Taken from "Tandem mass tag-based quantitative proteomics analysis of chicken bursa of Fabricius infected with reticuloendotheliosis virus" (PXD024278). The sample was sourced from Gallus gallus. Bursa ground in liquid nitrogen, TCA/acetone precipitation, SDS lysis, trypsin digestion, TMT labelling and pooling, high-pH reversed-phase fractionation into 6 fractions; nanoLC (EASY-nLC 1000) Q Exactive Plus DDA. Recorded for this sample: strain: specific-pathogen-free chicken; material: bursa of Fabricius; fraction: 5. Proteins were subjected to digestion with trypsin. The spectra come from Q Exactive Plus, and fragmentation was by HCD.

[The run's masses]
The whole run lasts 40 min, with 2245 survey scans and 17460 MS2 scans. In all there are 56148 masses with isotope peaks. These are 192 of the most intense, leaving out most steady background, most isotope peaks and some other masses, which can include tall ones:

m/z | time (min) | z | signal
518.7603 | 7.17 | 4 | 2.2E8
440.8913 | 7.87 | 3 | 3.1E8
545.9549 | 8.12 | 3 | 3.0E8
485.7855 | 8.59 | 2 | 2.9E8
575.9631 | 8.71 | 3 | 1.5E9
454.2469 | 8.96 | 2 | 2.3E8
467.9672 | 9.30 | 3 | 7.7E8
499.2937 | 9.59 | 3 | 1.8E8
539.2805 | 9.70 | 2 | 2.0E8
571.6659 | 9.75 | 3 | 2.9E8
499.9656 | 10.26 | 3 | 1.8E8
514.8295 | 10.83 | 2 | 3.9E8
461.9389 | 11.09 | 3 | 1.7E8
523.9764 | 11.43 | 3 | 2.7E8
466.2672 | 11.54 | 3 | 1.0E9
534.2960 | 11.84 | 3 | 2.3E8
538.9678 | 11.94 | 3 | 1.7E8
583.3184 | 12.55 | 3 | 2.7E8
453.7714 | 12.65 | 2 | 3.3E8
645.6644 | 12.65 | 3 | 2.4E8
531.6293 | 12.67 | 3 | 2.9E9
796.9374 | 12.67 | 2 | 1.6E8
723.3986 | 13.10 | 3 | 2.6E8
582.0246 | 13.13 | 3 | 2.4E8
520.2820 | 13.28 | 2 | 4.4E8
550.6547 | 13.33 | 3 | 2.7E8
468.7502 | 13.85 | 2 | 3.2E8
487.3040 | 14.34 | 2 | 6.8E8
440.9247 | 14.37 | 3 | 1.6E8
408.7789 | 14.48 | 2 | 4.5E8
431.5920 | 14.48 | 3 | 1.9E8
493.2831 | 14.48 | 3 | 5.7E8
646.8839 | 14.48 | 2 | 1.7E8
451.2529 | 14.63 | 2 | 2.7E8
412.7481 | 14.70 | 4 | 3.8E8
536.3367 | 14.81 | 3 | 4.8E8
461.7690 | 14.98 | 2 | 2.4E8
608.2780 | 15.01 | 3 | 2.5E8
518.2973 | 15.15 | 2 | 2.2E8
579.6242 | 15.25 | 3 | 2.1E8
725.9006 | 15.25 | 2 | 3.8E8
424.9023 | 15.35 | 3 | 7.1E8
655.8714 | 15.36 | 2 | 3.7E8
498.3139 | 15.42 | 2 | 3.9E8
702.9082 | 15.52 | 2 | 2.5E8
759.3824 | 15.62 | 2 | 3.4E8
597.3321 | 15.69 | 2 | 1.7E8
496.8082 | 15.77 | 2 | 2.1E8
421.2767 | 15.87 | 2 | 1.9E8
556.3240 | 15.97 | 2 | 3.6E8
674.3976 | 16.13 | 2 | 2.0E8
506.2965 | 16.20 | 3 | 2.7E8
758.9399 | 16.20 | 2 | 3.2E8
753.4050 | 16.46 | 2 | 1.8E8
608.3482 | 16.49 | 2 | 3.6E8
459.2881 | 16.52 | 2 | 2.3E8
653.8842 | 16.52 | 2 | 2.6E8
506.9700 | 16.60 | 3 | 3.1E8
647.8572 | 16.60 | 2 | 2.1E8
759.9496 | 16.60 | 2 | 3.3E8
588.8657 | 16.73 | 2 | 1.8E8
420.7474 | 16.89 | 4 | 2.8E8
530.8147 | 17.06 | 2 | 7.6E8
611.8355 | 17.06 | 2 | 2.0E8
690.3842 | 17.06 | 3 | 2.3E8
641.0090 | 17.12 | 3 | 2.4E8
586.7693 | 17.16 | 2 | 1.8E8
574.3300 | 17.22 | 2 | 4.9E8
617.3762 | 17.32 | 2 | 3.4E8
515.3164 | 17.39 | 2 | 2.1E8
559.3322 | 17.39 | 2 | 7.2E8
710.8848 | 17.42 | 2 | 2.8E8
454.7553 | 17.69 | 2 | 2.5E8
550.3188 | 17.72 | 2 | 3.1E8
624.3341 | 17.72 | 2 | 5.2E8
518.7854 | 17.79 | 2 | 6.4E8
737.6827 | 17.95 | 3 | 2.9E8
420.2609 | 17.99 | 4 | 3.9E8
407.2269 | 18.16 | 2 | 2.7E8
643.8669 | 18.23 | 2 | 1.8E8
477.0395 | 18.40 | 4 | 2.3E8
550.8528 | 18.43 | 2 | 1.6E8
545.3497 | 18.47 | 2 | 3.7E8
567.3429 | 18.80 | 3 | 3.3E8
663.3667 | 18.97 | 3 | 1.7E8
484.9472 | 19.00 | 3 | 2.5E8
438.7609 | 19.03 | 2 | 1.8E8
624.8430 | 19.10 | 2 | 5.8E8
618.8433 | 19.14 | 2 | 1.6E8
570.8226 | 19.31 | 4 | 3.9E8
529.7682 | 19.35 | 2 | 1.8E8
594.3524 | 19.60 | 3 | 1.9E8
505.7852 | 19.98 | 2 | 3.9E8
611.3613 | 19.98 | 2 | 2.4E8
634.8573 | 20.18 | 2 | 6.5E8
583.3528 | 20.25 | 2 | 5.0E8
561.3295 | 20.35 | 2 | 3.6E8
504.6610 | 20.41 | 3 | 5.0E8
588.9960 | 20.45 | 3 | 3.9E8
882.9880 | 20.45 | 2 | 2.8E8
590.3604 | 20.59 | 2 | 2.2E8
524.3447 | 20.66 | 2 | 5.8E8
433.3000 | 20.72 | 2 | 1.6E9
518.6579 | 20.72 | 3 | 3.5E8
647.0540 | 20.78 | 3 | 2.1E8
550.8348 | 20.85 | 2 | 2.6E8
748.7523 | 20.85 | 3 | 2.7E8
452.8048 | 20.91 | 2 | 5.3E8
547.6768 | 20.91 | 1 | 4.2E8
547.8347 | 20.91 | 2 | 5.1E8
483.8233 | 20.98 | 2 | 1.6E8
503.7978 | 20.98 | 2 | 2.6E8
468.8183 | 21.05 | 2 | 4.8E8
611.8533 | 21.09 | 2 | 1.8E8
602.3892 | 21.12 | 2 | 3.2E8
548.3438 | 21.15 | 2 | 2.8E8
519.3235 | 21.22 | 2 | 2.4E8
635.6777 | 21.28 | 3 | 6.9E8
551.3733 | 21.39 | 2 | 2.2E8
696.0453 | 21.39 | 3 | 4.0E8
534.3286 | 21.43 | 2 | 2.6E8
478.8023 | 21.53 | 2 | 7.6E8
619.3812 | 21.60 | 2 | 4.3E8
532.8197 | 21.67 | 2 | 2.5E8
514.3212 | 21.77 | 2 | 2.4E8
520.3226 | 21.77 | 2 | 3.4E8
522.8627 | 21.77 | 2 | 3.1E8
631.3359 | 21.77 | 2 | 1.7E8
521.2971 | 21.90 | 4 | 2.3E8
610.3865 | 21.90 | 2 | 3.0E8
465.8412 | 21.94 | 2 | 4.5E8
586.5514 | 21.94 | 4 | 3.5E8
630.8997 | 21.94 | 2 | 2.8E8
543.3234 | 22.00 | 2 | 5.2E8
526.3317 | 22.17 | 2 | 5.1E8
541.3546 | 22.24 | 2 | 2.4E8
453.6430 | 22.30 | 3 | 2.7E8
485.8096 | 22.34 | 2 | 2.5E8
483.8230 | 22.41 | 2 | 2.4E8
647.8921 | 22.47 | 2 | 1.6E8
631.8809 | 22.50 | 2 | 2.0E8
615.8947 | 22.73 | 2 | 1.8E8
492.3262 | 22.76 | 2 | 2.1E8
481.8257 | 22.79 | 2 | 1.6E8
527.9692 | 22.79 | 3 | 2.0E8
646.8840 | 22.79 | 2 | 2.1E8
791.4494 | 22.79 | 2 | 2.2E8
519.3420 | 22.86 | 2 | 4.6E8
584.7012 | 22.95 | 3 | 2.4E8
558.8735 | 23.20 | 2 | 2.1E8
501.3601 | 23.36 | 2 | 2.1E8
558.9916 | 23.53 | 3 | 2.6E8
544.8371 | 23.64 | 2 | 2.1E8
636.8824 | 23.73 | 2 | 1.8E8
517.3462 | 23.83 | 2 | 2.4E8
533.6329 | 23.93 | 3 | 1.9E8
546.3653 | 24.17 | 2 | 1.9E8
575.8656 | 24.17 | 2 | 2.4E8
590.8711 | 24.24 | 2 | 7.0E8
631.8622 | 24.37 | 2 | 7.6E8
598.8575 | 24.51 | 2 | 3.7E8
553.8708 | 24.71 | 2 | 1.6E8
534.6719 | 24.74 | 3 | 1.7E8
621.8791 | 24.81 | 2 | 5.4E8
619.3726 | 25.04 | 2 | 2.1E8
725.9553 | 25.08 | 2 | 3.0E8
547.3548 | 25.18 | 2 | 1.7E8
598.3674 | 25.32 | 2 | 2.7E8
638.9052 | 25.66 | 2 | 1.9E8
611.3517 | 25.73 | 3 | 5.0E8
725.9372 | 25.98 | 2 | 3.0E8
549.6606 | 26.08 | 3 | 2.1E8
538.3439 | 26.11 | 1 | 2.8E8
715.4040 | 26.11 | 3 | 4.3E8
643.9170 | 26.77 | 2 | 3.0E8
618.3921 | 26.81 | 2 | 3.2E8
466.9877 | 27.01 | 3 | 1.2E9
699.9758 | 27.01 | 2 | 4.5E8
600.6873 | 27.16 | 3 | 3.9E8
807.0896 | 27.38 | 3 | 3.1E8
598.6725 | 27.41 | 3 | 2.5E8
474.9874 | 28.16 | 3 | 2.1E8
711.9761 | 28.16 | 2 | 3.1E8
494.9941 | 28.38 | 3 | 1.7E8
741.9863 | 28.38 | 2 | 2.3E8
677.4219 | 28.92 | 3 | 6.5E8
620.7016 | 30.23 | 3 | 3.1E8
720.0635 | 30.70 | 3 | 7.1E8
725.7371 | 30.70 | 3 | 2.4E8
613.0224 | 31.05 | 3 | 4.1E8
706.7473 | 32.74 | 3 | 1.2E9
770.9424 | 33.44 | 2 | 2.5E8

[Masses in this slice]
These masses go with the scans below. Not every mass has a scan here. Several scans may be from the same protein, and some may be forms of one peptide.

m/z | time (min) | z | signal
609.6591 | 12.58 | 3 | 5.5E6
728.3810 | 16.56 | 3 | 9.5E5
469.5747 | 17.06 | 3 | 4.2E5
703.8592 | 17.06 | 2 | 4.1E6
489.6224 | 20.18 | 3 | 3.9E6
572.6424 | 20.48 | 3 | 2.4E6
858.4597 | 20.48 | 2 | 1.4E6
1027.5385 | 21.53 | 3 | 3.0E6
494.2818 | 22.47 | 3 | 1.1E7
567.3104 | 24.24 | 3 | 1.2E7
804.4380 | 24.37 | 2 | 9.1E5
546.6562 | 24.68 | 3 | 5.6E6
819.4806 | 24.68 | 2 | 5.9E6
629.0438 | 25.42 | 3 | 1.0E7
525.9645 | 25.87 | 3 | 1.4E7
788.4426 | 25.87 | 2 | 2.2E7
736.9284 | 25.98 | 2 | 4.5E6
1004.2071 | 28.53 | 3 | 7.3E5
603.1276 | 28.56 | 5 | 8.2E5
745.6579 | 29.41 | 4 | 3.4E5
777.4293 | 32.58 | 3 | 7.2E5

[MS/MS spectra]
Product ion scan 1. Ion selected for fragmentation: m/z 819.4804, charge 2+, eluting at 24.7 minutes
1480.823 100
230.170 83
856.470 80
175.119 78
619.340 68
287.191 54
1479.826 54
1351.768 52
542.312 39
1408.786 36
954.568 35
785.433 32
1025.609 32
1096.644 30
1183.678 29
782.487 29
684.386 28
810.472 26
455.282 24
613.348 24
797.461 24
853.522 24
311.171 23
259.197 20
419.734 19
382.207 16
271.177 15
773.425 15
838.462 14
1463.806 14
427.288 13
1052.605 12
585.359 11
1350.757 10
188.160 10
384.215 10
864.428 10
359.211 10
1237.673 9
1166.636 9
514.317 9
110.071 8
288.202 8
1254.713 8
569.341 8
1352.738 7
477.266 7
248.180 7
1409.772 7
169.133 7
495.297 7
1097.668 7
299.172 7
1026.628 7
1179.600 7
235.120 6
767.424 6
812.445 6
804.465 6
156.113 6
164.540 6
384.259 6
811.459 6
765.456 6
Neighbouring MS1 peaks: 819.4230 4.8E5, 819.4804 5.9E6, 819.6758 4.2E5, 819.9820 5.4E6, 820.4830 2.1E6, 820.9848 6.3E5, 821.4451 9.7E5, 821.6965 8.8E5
Identified fragments: {"175.12": "y1 +R", "288.20": "y2 +I", "782.49": "y7", "853.52": "y8 +A", "954.57": "y9 +T", "1025.61": "y10 +A", "1096.64": "y11 +A", "1183.68": "y12 +S", "1254.71": "y13 +A", "1351.77": "y14 +P", "287.19": "b1 +(+229.16)-G", "455.28": "b3 +PA", "542.31": "b4 +S", "613.35": "b5 +A", "684.39": "b6 +A", "785.43": "b7 +T", "856.47": "b8 +A", "1166.64": "b11 +PVN", "1237.67": "b12 +A", "1350.76": "b13 +L", "271.18": "y2-NH3", "384.26": "y3-NH3", "569.34": "y5-NH3", "765.46": "y7-NH3", "767.42": "b7-H2O", "838.46": "b8-H2O", "259.20": "a1", "427.29": "a3", "514.32": "a4", "585.36": "a5", "810.47": "precursor-H2O^2+", "299.17": "NAL internal", "311.17": "PVN internal", "382.21": "APVN internal", "230.17": "whole tag"}
Top hit: (+229.16)-GPASAATAPVNALIR
Assignment confidence: high
Source protein: SRP receptor alpha subunit (SRPRA, A0A8V0ZYL0)

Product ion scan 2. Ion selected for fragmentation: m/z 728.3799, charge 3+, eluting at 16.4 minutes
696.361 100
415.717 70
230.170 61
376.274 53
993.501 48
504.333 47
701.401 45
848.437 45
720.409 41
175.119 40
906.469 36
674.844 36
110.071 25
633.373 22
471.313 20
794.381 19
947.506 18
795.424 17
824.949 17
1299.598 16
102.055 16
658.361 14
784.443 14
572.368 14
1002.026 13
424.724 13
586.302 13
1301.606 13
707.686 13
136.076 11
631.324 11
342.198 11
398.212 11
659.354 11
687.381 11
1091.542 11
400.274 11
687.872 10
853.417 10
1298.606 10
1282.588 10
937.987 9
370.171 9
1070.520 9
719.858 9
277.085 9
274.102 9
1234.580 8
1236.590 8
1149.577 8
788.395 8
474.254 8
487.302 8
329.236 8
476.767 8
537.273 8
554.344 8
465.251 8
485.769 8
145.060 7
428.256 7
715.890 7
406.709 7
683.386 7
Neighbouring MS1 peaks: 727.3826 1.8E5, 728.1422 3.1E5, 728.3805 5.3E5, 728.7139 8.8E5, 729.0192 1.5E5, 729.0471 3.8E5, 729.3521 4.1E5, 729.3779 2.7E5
Identified fragments: {"376.27": "y1 +K(+229.16)", "504.33": "y2 +Q", "633.37": "y3 +E", "720.41": "y4 +S", "906.47": "y6 +GE", "993.50": "y7 +S", "1149.58": "y9 +GV", "329.24": "b1 +(+229.16)-V", "400.27": "b2 +A", "471.31": "b3 +A", "701.40": "b5 +TE", "848.44": "b6 +M(+15.99)", "947.51": "b7 +V", "1091.54": "b9 +SG", "487.30": "y2-NH3", "659.35": "y11-H2O^2+", "554.34": "b4-H2O", "683.39": "b5-H2O", "784.44": "b6-CH4SO", "274.10": "SGE internal", "102.06": "imm. E", "230.17": "whole tag"}
Top hit: (+229.16)-VAATEM(+15.99)VSGVSGESEQK(+229.16)
Assignment confidence: high
Source protein: Nuclear valosin-containing protein-like (NVL, A0A8V0YYD7)

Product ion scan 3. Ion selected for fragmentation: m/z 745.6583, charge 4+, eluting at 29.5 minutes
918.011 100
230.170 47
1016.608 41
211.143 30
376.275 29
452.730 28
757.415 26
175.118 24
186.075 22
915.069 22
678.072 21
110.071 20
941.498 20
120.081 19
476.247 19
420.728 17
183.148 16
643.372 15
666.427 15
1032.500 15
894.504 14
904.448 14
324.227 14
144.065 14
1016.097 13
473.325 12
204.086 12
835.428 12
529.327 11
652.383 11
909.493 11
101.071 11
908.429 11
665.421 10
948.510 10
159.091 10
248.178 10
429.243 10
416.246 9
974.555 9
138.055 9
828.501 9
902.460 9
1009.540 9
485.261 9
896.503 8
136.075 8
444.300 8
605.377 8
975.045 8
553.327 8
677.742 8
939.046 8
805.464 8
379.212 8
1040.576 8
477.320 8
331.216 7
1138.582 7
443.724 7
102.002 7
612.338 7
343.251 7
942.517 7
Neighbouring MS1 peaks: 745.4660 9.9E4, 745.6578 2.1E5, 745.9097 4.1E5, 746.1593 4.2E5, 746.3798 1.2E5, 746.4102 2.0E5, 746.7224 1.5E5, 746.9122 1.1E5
Identified fragments: {"175.12": "y1 +R", "553.33": "y4 +IQH", "652.38": "y5 +V", "894.50": "y7 +LE", "1009.54": "y8 +D", "1138.58": "y9 +E", "918.01": "y13^2+", "612.34": "y13^3+", "974.56": "y14^2+ +I", "416.25": "b1 +(+229.16)-W", "529.33": "b2 +L", "643.37": "b3 +N", "757.42": "b4 +N", "904.45": "b5 +M(+15.99)", "1032.50": "b6 +Q", "909.49": "y13-NH3^2+", "101.07": "imm. Q", "110.07": "imm. H", "159.09": "imm. W", "230.17": "whole tag"}
Top hit: (+229.16)-WLNNM(+15.99)QIPEK(+229.16)LEDLEVIQHR
Assignment confidence: high
Source protein: Spectrin beta chain (SPTBN1, A0A1D5PJY1)

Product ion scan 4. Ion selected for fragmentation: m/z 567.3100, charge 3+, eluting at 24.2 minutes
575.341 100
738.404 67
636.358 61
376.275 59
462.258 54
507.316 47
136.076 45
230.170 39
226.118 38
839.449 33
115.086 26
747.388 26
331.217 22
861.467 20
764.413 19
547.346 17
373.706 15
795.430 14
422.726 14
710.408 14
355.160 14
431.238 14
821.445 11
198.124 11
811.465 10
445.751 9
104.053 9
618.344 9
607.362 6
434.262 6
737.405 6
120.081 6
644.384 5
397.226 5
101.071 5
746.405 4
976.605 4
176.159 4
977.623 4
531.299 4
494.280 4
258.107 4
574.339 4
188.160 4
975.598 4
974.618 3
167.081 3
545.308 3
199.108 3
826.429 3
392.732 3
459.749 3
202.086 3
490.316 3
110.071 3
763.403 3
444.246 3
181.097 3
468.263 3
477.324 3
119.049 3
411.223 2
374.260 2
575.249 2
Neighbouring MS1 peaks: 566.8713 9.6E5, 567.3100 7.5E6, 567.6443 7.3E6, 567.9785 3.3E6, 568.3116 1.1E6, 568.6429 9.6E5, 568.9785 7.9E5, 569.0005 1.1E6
Identified fragments: {"376.28": "y1 +K(+229.16)", "507.32": "y2 +M", "636.36": "y3 +E", "764.41": "y4 +Q", "861.47": "y5 +P", "431.24": "y5^2+", "331.22": "b1 +(+229.16)-T", "462.26": "b2 +M", "575.34": "b3 +L", "738.40": "b4 +Y", "839.45": "b5 +T", "618.34": "y3-H2O", "746.41": "y4-H2O", "747.39": "y4-NH3", "373.71": "y4-H2O^2+", "422.73": "y5-NH3^2+", "444.25": "b2-H2O", "821.45": "b5-H2O", "434.26": "a2", "547.35": "a3", "710.41": "a4", "181.10": "TP-H2O internal", "198.12": "PQ-CO internal", "199.11": "TP internal", "226.12": "PQ internal", "258.11": "QE internal", "355.16": "PQE internal", "101.07": "imm. Q", "104.05": "imm. M", "136.08": "imm. Y", "230.17": "whole tag"}
Top hit: (+229.16)-TMLYTPQEMK(+229.16)
Assignment confidence: high
Source protein: RuvB-like helicase (RUVBL1, A0A8V1AE58)

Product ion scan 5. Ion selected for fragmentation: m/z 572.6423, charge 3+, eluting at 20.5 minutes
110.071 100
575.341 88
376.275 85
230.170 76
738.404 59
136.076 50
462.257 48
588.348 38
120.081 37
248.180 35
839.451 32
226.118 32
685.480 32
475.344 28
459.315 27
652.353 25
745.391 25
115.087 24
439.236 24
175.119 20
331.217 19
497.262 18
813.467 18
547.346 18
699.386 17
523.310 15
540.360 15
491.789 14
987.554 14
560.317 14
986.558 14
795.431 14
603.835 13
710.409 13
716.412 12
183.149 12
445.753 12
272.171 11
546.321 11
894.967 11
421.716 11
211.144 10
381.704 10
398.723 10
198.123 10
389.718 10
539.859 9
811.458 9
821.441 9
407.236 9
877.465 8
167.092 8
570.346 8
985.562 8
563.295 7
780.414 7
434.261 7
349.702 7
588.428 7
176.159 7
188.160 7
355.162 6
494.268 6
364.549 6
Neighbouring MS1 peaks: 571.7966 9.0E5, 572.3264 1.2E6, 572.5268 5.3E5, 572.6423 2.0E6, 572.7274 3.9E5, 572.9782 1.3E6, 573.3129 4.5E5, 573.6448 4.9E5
Relative to scan 4, this peptide measures about 16.00 Da heavier. The peaks in common include scan 4's b1, b2, b3, b4, b5 and y1. Moved by the same mass, divided by the ion's charge: that scan's y2 to 523.31, y3 to 652.35, y4 to 780.41, y5 to 877.47, y5^2+ to 439.24.
Identified fragments: {"376.28": "y1 +K(+229.16)", "523.31": "y2 +M(+15.99)", "652.35": "y3 +E", "780.41": "y4 +Q", "877.47": "y5 +P", "439.24": "y5^2+", "331.22": "b1 +(+229.16)-T", "462.26": "b2 +M", "575.34": "b3 +L", "738.40": "b4 +Y", "839.45": "b5 +T", "459.32": "y2-CH4SO", "716.41": "y4-CH4SO", "381.70": "y4-H2O^2+", "813.47": "y5-CH4SO", "407.24": "y5-CH4SO^2+", "821.44": "b5-H2O", "434.26": "a2", "547.35": "a3", "710.41": "a4", "811.46": "a5", "355.16": "PQE internal", "136.08": "imm. Y", "230.17": "whole tag"}
Top hit: (+229.16)-TMLYTPQEM(+15.99)K(+229.16)
Assignment confidence: high
Source protein: RuvB-like helicase (RUVBL1, A0A8V1AE58)

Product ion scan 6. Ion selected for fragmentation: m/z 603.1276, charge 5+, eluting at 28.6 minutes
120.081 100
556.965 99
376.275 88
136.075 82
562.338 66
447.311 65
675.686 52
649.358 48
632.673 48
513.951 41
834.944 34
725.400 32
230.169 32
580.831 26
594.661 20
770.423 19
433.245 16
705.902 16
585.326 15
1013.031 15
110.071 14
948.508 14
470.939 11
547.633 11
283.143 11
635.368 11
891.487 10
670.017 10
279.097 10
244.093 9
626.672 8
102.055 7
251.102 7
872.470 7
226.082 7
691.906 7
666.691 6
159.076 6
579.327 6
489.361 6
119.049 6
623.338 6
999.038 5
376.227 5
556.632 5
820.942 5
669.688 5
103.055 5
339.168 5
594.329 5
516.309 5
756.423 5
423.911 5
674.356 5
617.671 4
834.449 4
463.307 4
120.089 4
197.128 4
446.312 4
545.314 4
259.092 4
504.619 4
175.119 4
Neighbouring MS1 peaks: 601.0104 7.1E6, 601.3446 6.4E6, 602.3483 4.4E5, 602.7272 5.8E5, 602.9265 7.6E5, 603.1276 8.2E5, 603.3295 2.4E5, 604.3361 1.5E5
Identified fragments: {"376.28": "y1 +K(+229.16)", "447.31": "y2 +A", "562.34": "y3 +D", "725.40": "y4 +Y", "872.47": "y5 +F", "545.31": "b3 +(+229.16)-DSI", "674.36": "b4 +E", "516.31": "b5^2+ +K(+229.16)", "580.83": "b6^2+ +E", "649.36": "b7^2+ +H", "433.25": "b7^3+", "705.90": "b8^2+ +I", "470.94": "b8^3+", "770.42": "b9^2+ +E", "513.95": "b9^3+", "834.94": "b10^2+ +E", "556.97": "b10^3+", "891.49": "b11^2+ +I", "594.66": "b11^3+", "948.51": "b12^2+ +N", "632.67": "b12^3+", "1013.03": "b13^2+ +E", "675.69": "b13^3+", "226.08": "NE-H2O internal", "244.09": "NE internal", "251.10": "YD-CO internal", "259.09": "EE internal", "279.10": "YD internal", "102.06": "imm. E", "110.07": "imm. H", "120.08": "imm. F", "136.08": "imm. Y", "230.17": "whole tag"}
Top hit: (+229.16)-DSIEK(+229.16)EHIEEINELFYDAK(+229.16) with an M+2 precursor
Assignment confidence: high
Source protein: RuvB-like helicase (RUVBL1, A0A8V1AE58)

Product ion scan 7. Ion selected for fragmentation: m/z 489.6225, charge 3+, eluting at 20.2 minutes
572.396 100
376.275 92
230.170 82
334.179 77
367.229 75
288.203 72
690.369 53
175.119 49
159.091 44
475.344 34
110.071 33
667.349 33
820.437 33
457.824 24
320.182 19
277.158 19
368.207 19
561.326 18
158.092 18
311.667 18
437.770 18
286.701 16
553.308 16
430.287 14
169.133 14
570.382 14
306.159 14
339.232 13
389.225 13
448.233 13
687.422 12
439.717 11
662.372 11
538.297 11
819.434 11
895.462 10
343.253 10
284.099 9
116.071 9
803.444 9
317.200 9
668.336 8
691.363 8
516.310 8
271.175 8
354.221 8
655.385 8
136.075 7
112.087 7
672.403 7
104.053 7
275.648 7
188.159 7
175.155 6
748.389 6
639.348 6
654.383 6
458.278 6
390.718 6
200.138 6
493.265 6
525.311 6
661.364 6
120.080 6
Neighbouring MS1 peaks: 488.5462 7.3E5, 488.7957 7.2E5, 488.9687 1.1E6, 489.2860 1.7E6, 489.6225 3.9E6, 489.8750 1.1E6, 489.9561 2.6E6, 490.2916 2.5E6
Identified fragments: {"376.28": "y1 +K(+229.16)", "475.34": "y2 +V", "572.40": "y3 +P", "286.70": "y3^2+", "687.42": "y4 +D", "367.23": "b1 +(+229.16)-H", "553.31": "b2 +W", "277.16": "b2^2+", "667.35": "b3 +N", "334.18": "b3^2+", "390.72": "b4^2+ +I", "895.46": "b5 +D", "448.23": "b5^2+", "439.72": "b5-NH3^2+", "339.23": "a1", "525.31": "a2", "110.07": "imm. H", "159.09": "imm. W", "230.17": "whole tag"}
Top hit: (+229.16)-HWNIDPVK(+229.16)
Assignment confidence: high
Source protein: Beta-1,3-glucosyltransferase (B3GLCT, A0A8V0XWD7)

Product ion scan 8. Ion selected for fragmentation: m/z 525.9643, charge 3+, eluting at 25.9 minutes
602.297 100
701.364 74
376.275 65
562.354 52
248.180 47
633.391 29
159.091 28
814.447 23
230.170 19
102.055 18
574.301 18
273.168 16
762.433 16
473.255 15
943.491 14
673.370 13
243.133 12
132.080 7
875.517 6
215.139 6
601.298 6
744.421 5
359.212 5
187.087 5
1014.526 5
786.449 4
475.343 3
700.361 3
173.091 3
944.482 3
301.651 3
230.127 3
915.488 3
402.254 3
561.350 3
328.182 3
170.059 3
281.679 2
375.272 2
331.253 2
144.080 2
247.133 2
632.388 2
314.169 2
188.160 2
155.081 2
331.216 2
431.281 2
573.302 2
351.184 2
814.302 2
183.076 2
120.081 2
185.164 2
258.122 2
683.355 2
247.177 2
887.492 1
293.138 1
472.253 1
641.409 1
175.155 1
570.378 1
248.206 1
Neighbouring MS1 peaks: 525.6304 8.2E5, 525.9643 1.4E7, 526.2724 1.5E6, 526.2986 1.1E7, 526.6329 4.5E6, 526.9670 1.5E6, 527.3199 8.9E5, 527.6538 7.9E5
Identified fragments: {"376.28": "y1 +K(+229.16)", "562.35": "y2 +W", "281.68": "y2^2+", "633.39": "y3 +A", "762.43": "y4 +E", "875.52": "y5 +L", "359.21": "b1 +(+229.16)-E", "473.26": "b2 +N", "602.30": "b3 +E", "701.36": "b4 +V", "814.45": "b5 +L", "943.49": "b6 +E", "1014.53": "b7 +A", "273.17": "y2-NH3^2+", "744.42": "y4-H2O", "683.36": "b4-H2O", "331.22": "a1", "574.30": "a3", "673.37": "a4", "786.45": "a5", "215.14": "LE-CO internal", "230.13": "AW-CO internal", "243.13": "LE internal", "258.12": "AW internal", "314.17": "LEA internal", "102.06": "imm. E", "159.09": "imm. W", "230.17": "whole tag"}
Top hit: (+229.16)-ENEVLEAWK(+229.16)
Assignment confidence: high
Source protein: Spectrin beta chain (SPTBN1, A0A1D5PJY1)

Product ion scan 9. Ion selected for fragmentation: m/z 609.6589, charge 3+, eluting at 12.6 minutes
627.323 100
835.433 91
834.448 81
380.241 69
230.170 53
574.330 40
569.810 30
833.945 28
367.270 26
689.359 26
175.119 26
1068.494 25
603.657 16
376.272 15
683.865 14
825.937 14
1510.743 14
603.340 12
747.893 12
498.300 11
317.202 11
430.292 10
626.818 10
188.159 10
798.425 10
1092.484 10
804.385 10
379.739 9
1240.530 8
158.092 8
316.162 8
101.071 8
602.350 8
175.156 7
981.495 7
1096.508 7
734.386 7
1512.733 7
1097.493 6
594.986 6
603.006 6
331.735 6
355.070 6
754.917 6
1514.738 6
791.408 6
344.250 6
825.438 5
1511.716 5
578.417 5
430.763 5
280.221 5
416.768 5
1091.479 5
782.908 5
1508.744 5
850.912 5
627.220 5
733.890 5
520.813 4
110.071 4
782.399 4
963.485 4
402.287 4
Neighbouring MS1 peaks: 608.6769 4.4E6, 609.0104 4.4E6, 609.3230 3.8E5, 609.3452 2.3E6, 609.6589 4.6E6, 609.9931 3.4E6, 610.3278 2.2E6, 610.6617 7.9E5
Identified fragments: {"175.12": "y1 +R", "574.33": "y5", "689.36": "y6 +D", "804.39": "y7 +D", "1068.49": "y9 +TY", "1240.53": "y11 +GD", "380.24": "b3^2+ +(+229.16)-K(+229.16)GD", "430.76": "b4^2+ +T", "569.81": "b6^2+ +YD", "627.32": "b7^2+ +D", "683.87": "b8^2+ +I", "747.89": "b9^2+ +Q", "791.41": "b10^2+ +S", "158.09": "y1-NH3", "316.16": "y3-NH3", "782.40": "b10-H2O^2+", "603.66": "precursor-H2O^3+", "101.07": "imm. Q", "230.17": "whole tag", "782.91": "b10-H2O^2+ 13C"}
Top hit: (+229.16)-K(+229.16)GDTYDDIQSAR
Assignment confidence: high
Source protein: Replication termination factor 2 (RTF2, Q5ZJN1)

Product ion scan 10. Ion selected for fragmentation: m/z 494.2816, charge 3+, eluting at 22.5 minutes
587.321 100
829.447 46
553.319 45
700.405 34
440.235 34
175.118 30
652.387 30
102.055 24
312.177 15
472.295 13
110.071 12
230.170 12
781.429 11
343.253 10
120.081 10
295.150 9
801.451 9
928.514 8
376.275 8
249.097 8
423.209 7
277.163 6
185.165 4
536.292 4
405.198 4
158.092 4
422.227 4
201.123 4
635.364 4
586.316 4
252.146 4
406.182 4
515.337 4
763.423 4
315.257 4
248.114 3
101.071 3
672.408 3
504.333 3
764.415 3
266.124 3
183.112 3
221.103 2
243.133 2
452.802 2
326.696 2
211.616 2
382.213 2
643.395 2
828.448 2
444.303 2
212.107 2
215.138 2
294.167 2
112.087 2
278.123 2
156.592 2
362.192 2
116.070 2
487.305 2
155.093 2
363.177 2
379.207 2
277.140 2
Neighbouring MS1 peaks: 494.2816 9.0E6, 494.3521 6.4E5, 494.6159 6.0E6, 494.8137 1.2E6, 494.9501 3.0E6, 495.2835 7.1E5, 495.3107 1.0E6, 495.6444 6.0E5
Against scan 3, this peptide measures about 1498.78 Da lighter. Shared peaks include that scan's y1, y4 and y5.
Identified fragments: {"175.12": "y1 +R", "312.18": "y2 +H", "156.59": "y2^2+", "440.24": "y3 +Q", "553.32": "y4 +I", "277.16": "y4^2+", "652.39": "y5 +V", "326.70": "y5^2+", "781.43": "y6 +E", "343.25": "b1 +(+229.16)-L", "472.30": "b2 +E", "587.32": "b3 +D", "700.41": "b4 +L", "829.45": "b5 +E", "928.51": "b6 +V", "158.09": "y1-NH3", "294.17": "y2-H2O", "295.15": "y2-NH3", "422.23": "y3-H2O", "423.21": "y3-NH3", "212.11": "y3-NH3^2+", "536.29": "y4-NH3", "635.36": "y5-NH3", "763.42": "y6-H2O", "382.21": "y6-H2O^2+", "315.26": "a1", "444.30": "a2", "672.41": "a4", "801.45": "a5", "215.14": "LE-CO internal", "243.13": "LE internal", "266.12": "QH internal", "379.21": "IQH internal", "101.07": "imm. Q", "102.06": "imm. E", "110.07": "imm. H", "112.09": "imm. R-NH3", "230.17": "whole tag"}
Top hit: (+229.16)-LEDLEVIQHR
Assignment confidence: high
Source protein: Spectrin beta chain (SPTBN1, A0A1D5PJY1)

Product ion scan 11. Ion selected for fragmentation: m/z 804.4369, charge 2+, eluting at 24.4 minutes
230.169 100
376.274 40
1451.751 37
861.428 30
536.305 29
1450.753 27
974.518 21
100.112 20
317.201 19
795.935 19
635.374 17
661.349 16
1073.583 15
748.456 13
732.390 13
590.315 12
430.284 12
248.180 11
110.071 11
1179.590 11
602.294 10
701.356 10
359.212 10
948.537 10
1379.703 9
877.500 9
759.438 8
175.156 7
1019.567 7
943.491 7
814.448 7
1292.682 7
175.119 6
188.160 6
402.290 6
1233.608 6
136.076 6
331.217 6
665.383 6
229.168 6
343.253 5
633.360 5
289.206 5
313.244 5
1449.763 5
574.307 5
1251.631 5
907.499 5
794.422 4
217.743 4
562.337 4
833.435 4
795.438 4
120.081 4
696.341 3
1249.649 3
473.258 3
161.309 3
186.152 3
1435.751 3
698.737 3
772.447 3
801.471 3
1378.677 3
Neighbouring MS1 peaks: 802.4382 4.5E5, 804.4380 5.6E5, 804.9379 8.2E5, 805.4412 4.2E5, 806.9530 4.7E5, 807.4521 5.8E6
Relative to scan 8, this peptide measures about 31.99 Da heavier. Shared peaks include that scan's b1, b2, b3, b4, b5, b6 and y1. Moved by the same mass: scan 8's y3 to 665.38, y4 to 794.42, y5 to 907.50.
Identified fragments: {"376.27": "y1 +K(+229.16)", "665.38": "y3 +AW(+31.99)", "794.42": "y4 +E", "907.50": "y5 +L", "1249.65": "y8 +NEV", "359.21": "b1 +(+229.16)-E", "473.26": "b2 +N", "602.29": "b3 +E", "701.36": "b4 +V", "814.45": "b5 +L", "943.49": "b6 +E", "331.22": "a1", "574.31": "a3", "795.44": "precursor-H2O^2+", "795.94": "precursor-NH3^2+", "230.17": "whole tag"}
Top hit: (+229.16)-ENEVLEAW(+31.99)K(+229.16)
Assignment confidence: fairly high
Source protein: Spectrin beta chain (SPTBN1, A0A1D5PJY1)

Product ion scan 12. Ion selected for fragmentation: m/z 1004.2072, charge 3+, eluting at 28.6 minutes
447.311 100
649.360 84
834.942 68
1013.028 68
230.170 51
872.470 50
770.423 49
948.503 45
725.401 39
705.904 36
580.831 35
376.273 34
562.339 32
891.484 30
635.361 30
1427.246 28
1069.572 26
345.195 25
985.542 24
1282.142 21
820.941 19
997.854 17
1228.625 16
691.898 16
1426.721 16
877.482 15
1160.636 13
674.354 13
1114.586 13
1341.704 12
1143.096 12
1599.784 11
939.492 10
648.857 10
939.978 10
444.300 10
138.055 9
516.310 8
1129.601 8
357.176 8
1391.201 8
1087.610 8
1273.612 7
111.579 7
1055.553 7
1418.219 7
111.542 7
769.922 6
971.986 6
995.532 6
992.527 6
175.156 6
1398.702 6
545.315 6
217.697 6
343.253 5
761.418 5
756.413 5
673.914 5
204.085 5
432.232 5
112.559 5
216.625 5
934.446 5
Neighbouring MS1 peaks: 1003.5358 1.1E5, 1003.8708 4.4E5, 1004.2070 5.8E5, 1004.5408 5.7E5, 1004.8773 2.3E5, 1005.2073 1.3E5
Identified fragments: {"376.27": "y1 +K(+229.16)", "447.31": "y2 +A", "562.34": "y3 +D", "725.40": "y4 +Y", "872.47": "y5 +F", "985.54": "y6 +L", "1114.59": "y7 +E", "1228.63": "y8 +N", "1341.70": "y9 +I", "1599.78": "y11 +EE", "345.20": "b1 +(+229.16)-D", "432.23": "b2 +S", "545.32": "b3 +I", "674.35": "b4 +E", "516.31": "b5^2+ +K(+229.16)", "1160.64": "b6 +E", "580.83": "b6^2+", "649.36": "b7^2+ +H", "705.90": "b8^2+ +I", "770.42": "b9^2+ +E", "834.94": "b10^2+ +E", "891.48": "b11^2+ +I", "948.50": "b12^2+ +N", "1013.03": "b13^2+ +E", "1069.57": "b14^2+ +L", "1143.10": "b15^2+ +F", "1282.14": "b17^2+ +YD", "761.42": "b9-H2O^2+", "939.49": "b12-H2O^2+", "939.98": "b12-NH3^2+", "997.85": "precursor-H2O^3+", "357.18": "EIN internal", "230.17": "whole tag"}
Top hit: (+229.16)-DSIEK(+229.16)EHIEEINELFYDAK(+229.16) with an M+1 precursor
Assignment confidence: high
Source protein: RuvB-like helicase (RUVBL1, A0A8V1AE58)

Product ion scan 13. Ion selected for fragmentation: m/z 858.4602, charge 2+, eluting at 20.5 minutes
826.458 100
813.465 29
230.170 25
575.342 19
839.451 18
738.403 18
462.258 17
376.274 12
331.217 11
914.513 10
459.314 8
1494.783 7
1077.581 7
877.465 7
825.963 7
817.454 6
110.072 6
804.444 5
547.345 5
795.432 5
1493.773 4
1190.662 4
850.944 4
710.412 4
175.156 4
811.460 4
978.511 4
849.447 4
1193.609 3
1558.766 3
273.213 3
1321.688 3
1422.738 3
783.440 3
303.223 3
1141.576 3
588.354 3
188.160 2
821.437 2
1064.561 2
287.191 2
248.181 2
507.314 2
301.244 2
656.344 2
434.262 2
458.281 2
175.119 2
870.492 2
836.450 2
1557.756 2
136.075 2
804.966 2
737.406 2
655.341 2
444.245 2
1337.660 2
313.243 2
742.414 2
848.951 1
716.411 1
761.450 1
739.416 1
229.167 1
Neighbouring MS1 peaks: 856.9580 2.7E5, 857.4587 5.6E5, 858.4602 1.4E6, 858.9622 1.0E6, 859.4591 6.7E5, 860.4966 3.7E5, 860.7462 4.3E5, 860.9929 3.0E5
The same neutral mass as scan 5, in a different charge state and at about the same time. Recurring here: scan 5's b1, b2, b3, b4, b5, y1 and y5.
Identified fragments: {"376.27": "y1 +K(+229.16)", "877.47": "y5", "978.51": "y6 +T", "1141.58": "y7 +Y", "331.22": "b1 +(+229.16)-T", "462.26": "b2 +M", "575.34": "b3 +L", "738.40": "b4 +Y", "839.45": "b5 +T", "1064.56": "b7 +PQ", "1193.61": "b8 +E", "459.31": "y2-CH4SO", "588.35": "y3-CH4SO", "716.41": "y4-CH4SO", "813.47": "y5-CH4SO", "914.51": "y6-CH4SO", "1077.58": "y7-CH4SO", "1190.66": "y8-CH4SO", "444.25": "b2-H2O", "821.44": "b5-H2O", "303.22": "a1", "434.26": "a2", "547.35": "a3", "710.41": "a4", "811.46": "a5", "826.46": "precursor-CH4SO^2+", "849.45": "precursor-H2O^2+", "136.08": "imm. Y", "230.17": "whole tag"}
Top hit: (+229.16)-TMLYTPQEM(+15.99)K(+229.16)
Assignment confidence: high
Source protein: RuvB-like helicase (RUVBL1, A0A8V1AE58)

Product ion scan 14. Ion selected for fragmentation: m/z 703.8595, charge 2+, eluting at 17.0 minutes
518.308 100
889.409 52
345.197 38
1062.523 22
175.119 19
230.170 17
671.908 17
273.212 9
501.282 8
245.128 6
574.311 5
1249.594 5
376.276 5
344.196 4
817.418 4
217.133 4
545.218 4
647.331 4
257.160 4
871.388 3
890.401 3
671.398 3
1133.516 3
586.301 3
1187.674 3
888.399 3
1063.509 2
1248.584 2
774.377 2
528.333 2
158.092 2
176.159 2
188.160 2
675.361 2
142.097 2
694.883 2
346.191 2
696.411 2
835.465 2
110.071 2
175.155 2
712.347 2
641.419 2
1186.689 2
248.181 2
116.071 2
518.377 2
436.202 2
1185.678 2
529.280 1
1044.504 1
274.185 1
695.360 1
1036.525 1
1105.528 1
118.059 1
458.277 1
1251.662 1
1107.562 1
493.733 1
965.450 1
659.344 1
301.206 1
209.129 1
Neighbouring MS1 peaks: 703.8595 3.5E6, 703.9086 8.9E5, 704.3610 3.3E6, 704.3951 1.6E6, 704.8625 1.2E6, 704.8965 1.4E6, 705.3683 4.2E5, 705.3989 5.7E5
Identified fragments: {"175.12": "y1 +R", "274.19": "y2 +V", "518.31": "y4 +PF", "965.45": "y9", "1062.52": "y10 +P", "345.20": "b1 +(+229.16)-D", "529.28": "b3 +PS", "586.30": "b4 +G", "774.38": "b6 +TS", "889.41": "b7 +D", "1133.52": "b9 +PF", "158.09": "y1-NH3", "257.16": "y2-NH3", "1044.50": "y10-H2O", "871.39": "b7-H2O", "501.28": "a3", "1105.53": "a9", "217.13": "PF-CO internal", "245.13": "PF internal", "344.20": "PFV internal", "545.22": "PSGTSD internal", "230.17": "whole tag"}
Top hit: (+229.16)-DPSGTSDPFVR
Assignment confidence: high
Source protein: RAS protein activator like 1 (RASAL1, A0A8V0X2V3)

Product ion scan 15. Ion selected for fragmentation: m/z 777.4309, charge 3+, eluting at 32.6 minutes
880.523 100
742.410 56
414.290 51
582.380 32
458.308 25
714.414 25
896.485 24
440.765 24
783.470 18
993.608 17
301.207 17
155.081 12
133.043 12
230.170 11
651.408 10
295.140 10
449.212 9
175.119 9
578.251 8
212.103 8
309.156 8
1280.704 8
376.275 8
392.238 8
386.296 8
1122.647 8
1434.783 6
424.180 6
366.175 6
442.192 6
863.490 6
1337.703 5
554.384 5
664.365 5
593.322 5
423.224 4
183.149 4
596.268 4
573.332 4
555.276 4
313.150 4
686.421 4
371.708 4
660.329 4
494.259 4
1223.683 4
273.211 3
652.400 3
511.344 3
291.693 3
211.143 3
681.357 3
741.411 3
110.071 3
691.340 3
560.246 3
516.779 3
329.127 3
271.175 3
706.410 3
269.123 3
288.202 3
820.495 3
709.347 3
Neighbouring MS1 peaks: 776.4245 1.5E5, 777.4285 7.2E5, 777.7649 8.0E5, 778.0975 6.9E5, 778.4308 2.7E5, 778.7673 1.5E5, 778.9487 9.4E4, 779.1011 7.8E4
Identified fragments: {"175.12": "y1 +R", "288.20": "y2 +L", "458.31": "y4 +AV", "573.33": "y5 +D", "686.42": "y6 +L", "783.47": "y7 +P", "392.24": "y7^2+", "880.52": "y8 +P", "440.77": "y8^2+", "993.61": "y9 +L", "1122.65": "y10 +E", "1434.78": "y14", "301.21": "b1 +(+229.16)-A", "414.29": "b2 +L", "511.34": "b3 +P", "582.38": "b4 +A", "742.41": "b5 +C(+57.02)", "896.49": "b7 +PG", "271.18": "y2-NH3", "863.49": "y8-NH3", "273.21": "a1", "386.30": "a2", "554.38": "a4", "714.41": "a5", "155.08": "PG internal", "183.15": "LP-CO internal", "211.14": "LP internal", "212.10": "GPG internal", "269.12": "GPGG internal", "309.16": "PGPG internal", "313.15": "PGGT internal", "329.13": "PAC(+57.02) internal", "366.18": "PGPGG internal", "423.22": "PPLD internal", "442.19": "PGGTE internal", "494.26": "PPLDA internal", "555.28": "PGGTEL internal", "133.04": "imm. C(cam)", "230.17": "whole tag"}
Top hit: (+229.16)-ALPAC(+57.02)PGPGGTELPPLDAVLR
Assignment confidence: high
Source protein: CST complex subunit CTC1 (CTC1, A0A8V0ZR38)

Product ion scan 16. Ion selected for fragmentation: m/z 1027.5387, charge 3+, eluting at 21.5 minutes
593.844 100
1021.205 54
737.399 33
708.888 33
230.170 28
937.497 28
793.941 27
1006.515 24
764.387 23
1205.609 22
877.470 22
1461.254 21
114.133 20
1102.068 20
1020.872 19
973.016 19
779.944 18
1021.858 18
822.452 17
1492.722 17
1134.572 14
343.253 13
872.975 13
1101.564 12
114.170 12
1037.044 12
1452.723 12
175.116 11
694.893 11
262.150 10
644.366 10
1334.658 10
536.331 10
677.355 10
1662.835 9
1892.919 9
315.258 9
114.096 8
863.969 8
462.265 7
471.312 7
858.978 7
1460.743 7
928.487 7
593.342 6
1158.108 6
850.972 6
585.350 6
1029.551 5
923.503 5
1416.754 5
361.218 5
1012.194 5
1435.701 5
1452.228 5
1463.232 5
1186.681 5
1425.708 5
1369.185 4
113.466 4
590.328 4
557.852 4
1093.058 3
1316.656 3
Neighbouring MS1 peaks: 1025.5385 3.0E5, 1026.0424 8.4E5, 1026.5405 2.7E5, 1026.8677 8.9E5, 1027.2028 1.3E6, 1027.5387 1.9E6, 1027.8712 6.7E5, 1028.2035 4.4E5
Identified fragments: {"175.12": "y1 +R", "262.15": "y2 +S", "361.22": "y3 +V", "462.27": "y4 +T", "590.33": "y5 +Q", "677.36": "y6 +S", "764.39": "y7 +S", "877.47": "y8 +L", "1006.52": "y9 +E", "1134.57": "y10 +Q", "1205.61": "y11 +A", "1334.66": "y12 +E", "1435.70": "y13 +T", "1492.72": "y14 +G", "1662.84": "y16 +GL", "1892.92": "y18 +TE", "343.25": "b1 +(+229.16)-L", "471.31": "b2 +Q", "585.35": "b3 +N", "536.33": "b5^2+ +K(+229.16)E", "1186.68": "b6 +D", "593.84": "b6^2+", "644.37": "b7^2+ +T", "708.89": "b8^2+ +E", "737.40": "b9^2+ +G", "793.94": "b10^2+ +L", "822.45": "b11^2+ +G", "872.98": "b12^2+ +T", "937.50": "b13^2+ +E", "973.02": "b14^2+ +A", "1037.04": "b15^2+ +Q", "1101.56": "b16^2+ +E", "1158.11": "b17^2+ +L", "863.97": "b12-H2O^2+", "928.49": "b13-H2O^2+", "1093.06": "b16-NH3^2+", "315.26": "a1", "1020.87": "precursor-H2O^3+", "230.17": "whole tag", "1021.21": "precursor-H2O^3+ 13C", "1102.07": "b16^2+ 13C"}
Top hit: (+229.16)-LQNK(+229.16)EDTEGLGTEAQELSSQTVSR with an M+2 precursor
Assignment confidence: high
Source protein: Inner centromere protein (INCENP, A0A8V1A7E1)

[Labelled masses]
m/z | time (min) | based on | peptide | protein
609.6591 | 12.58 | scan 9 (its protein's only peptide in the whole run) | (+229.16)-K(+229.16)GDTYDDIQSAR | RTF2 (rests on one peptide)
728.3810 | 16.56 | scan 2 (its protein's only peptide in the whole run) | (+229.16)-VAATEM(+15.99)VSGVSGESEQK(+229.16) | NVL (rests on one peptide)
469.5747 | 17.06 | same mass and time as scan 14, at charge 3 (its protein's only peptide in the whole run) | (+229.16)-DPSGTSDPFVR | RASAL1 (rests on one peptide)
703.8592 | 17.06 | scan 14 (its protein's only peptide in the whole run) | (+229.16)-DPSGTSDPFVR | RASAL1 (rests on one peptide)
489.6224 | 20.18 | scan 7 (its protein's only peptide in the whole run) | (+229.16)-HWNIDPVK(+229.16) | B3GLCT (rests on one peptide)
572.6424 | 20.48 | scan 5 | (+229.16)-TMLYTPQEM(+15.99)K(+229.16) | RUVBL1
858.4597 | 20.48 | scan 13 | (+229.16)-TMLYTPQEM(+15.99)K(+229.16) | RUVBL1
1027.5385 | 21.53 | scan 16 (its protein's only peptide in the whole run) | (+229.16)-LQNK(+229.16)EDTEGLGTEAQELSSQTVSR with an M+2 precursor | INCENP (rests on one peptide)
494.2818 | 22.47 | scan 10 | (+229.16)-LEDLEVIQHR | SPTBN1
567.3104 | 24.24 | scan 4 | (+229.16)-TMLYTPQEMK(+229.16) | RUVBL1
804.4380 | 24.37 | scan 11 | (+229.16)-ENEVLEAW(+31.99)K(+229.16) | SPTBN1
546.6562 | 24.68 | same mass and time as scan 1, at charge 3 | (+229.16)-GPASAATAPVNALIR | SRPRA
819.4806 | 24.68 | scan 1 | (+229.16)-GPASAATAPVNALIR | SRPRA
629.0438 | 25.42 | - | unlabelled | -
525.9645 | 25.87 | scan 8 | (+229.16)-ENEVLEAWK(+229.16) | SPTBN1
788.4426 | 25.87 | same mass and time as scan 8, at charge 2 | (+229.16)-ENEVLEAWK(+229.16) | SPTBN1
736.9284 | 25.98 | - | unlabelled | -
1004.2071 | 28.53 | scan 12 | (+229.16)-DSIEK(+229.16)EHIEEINELFYDAK(+229.16) with an M+1 precursor | RUVBL1
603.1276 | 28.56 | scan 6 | (+229.16)-DSIEK(+229.16)EHIEEINELFYDAK(+229.16) with an M+2 precursor | RUVBL1
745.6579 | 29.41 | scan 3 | (+229.16)-WLNNM(+15.99)QIPEK(+229.16)LEDLEVIQHR | SPTBN1
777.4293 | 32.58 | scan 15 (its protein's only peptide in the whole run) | (+229.16)-ALPAC(+57.02)PGPGGTELPPLDAVLR | CTC1 (rests on one peptide)

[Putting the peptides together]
- Scans 3, 8, 10 and 11: 3 peptides of Spectrin beta chain (SPTBN1, A0A1D5PJY1). These scans cover residues 871-890 and 1885-1893 of its 2362 residues.
- Scans 4, 5, 6, 12 and 13: 2 peptides of RuvB-like helicase (RUVBL1, A0A8V1AE58). These scans cover residues 363-372 and 423-441 of its 478 residues.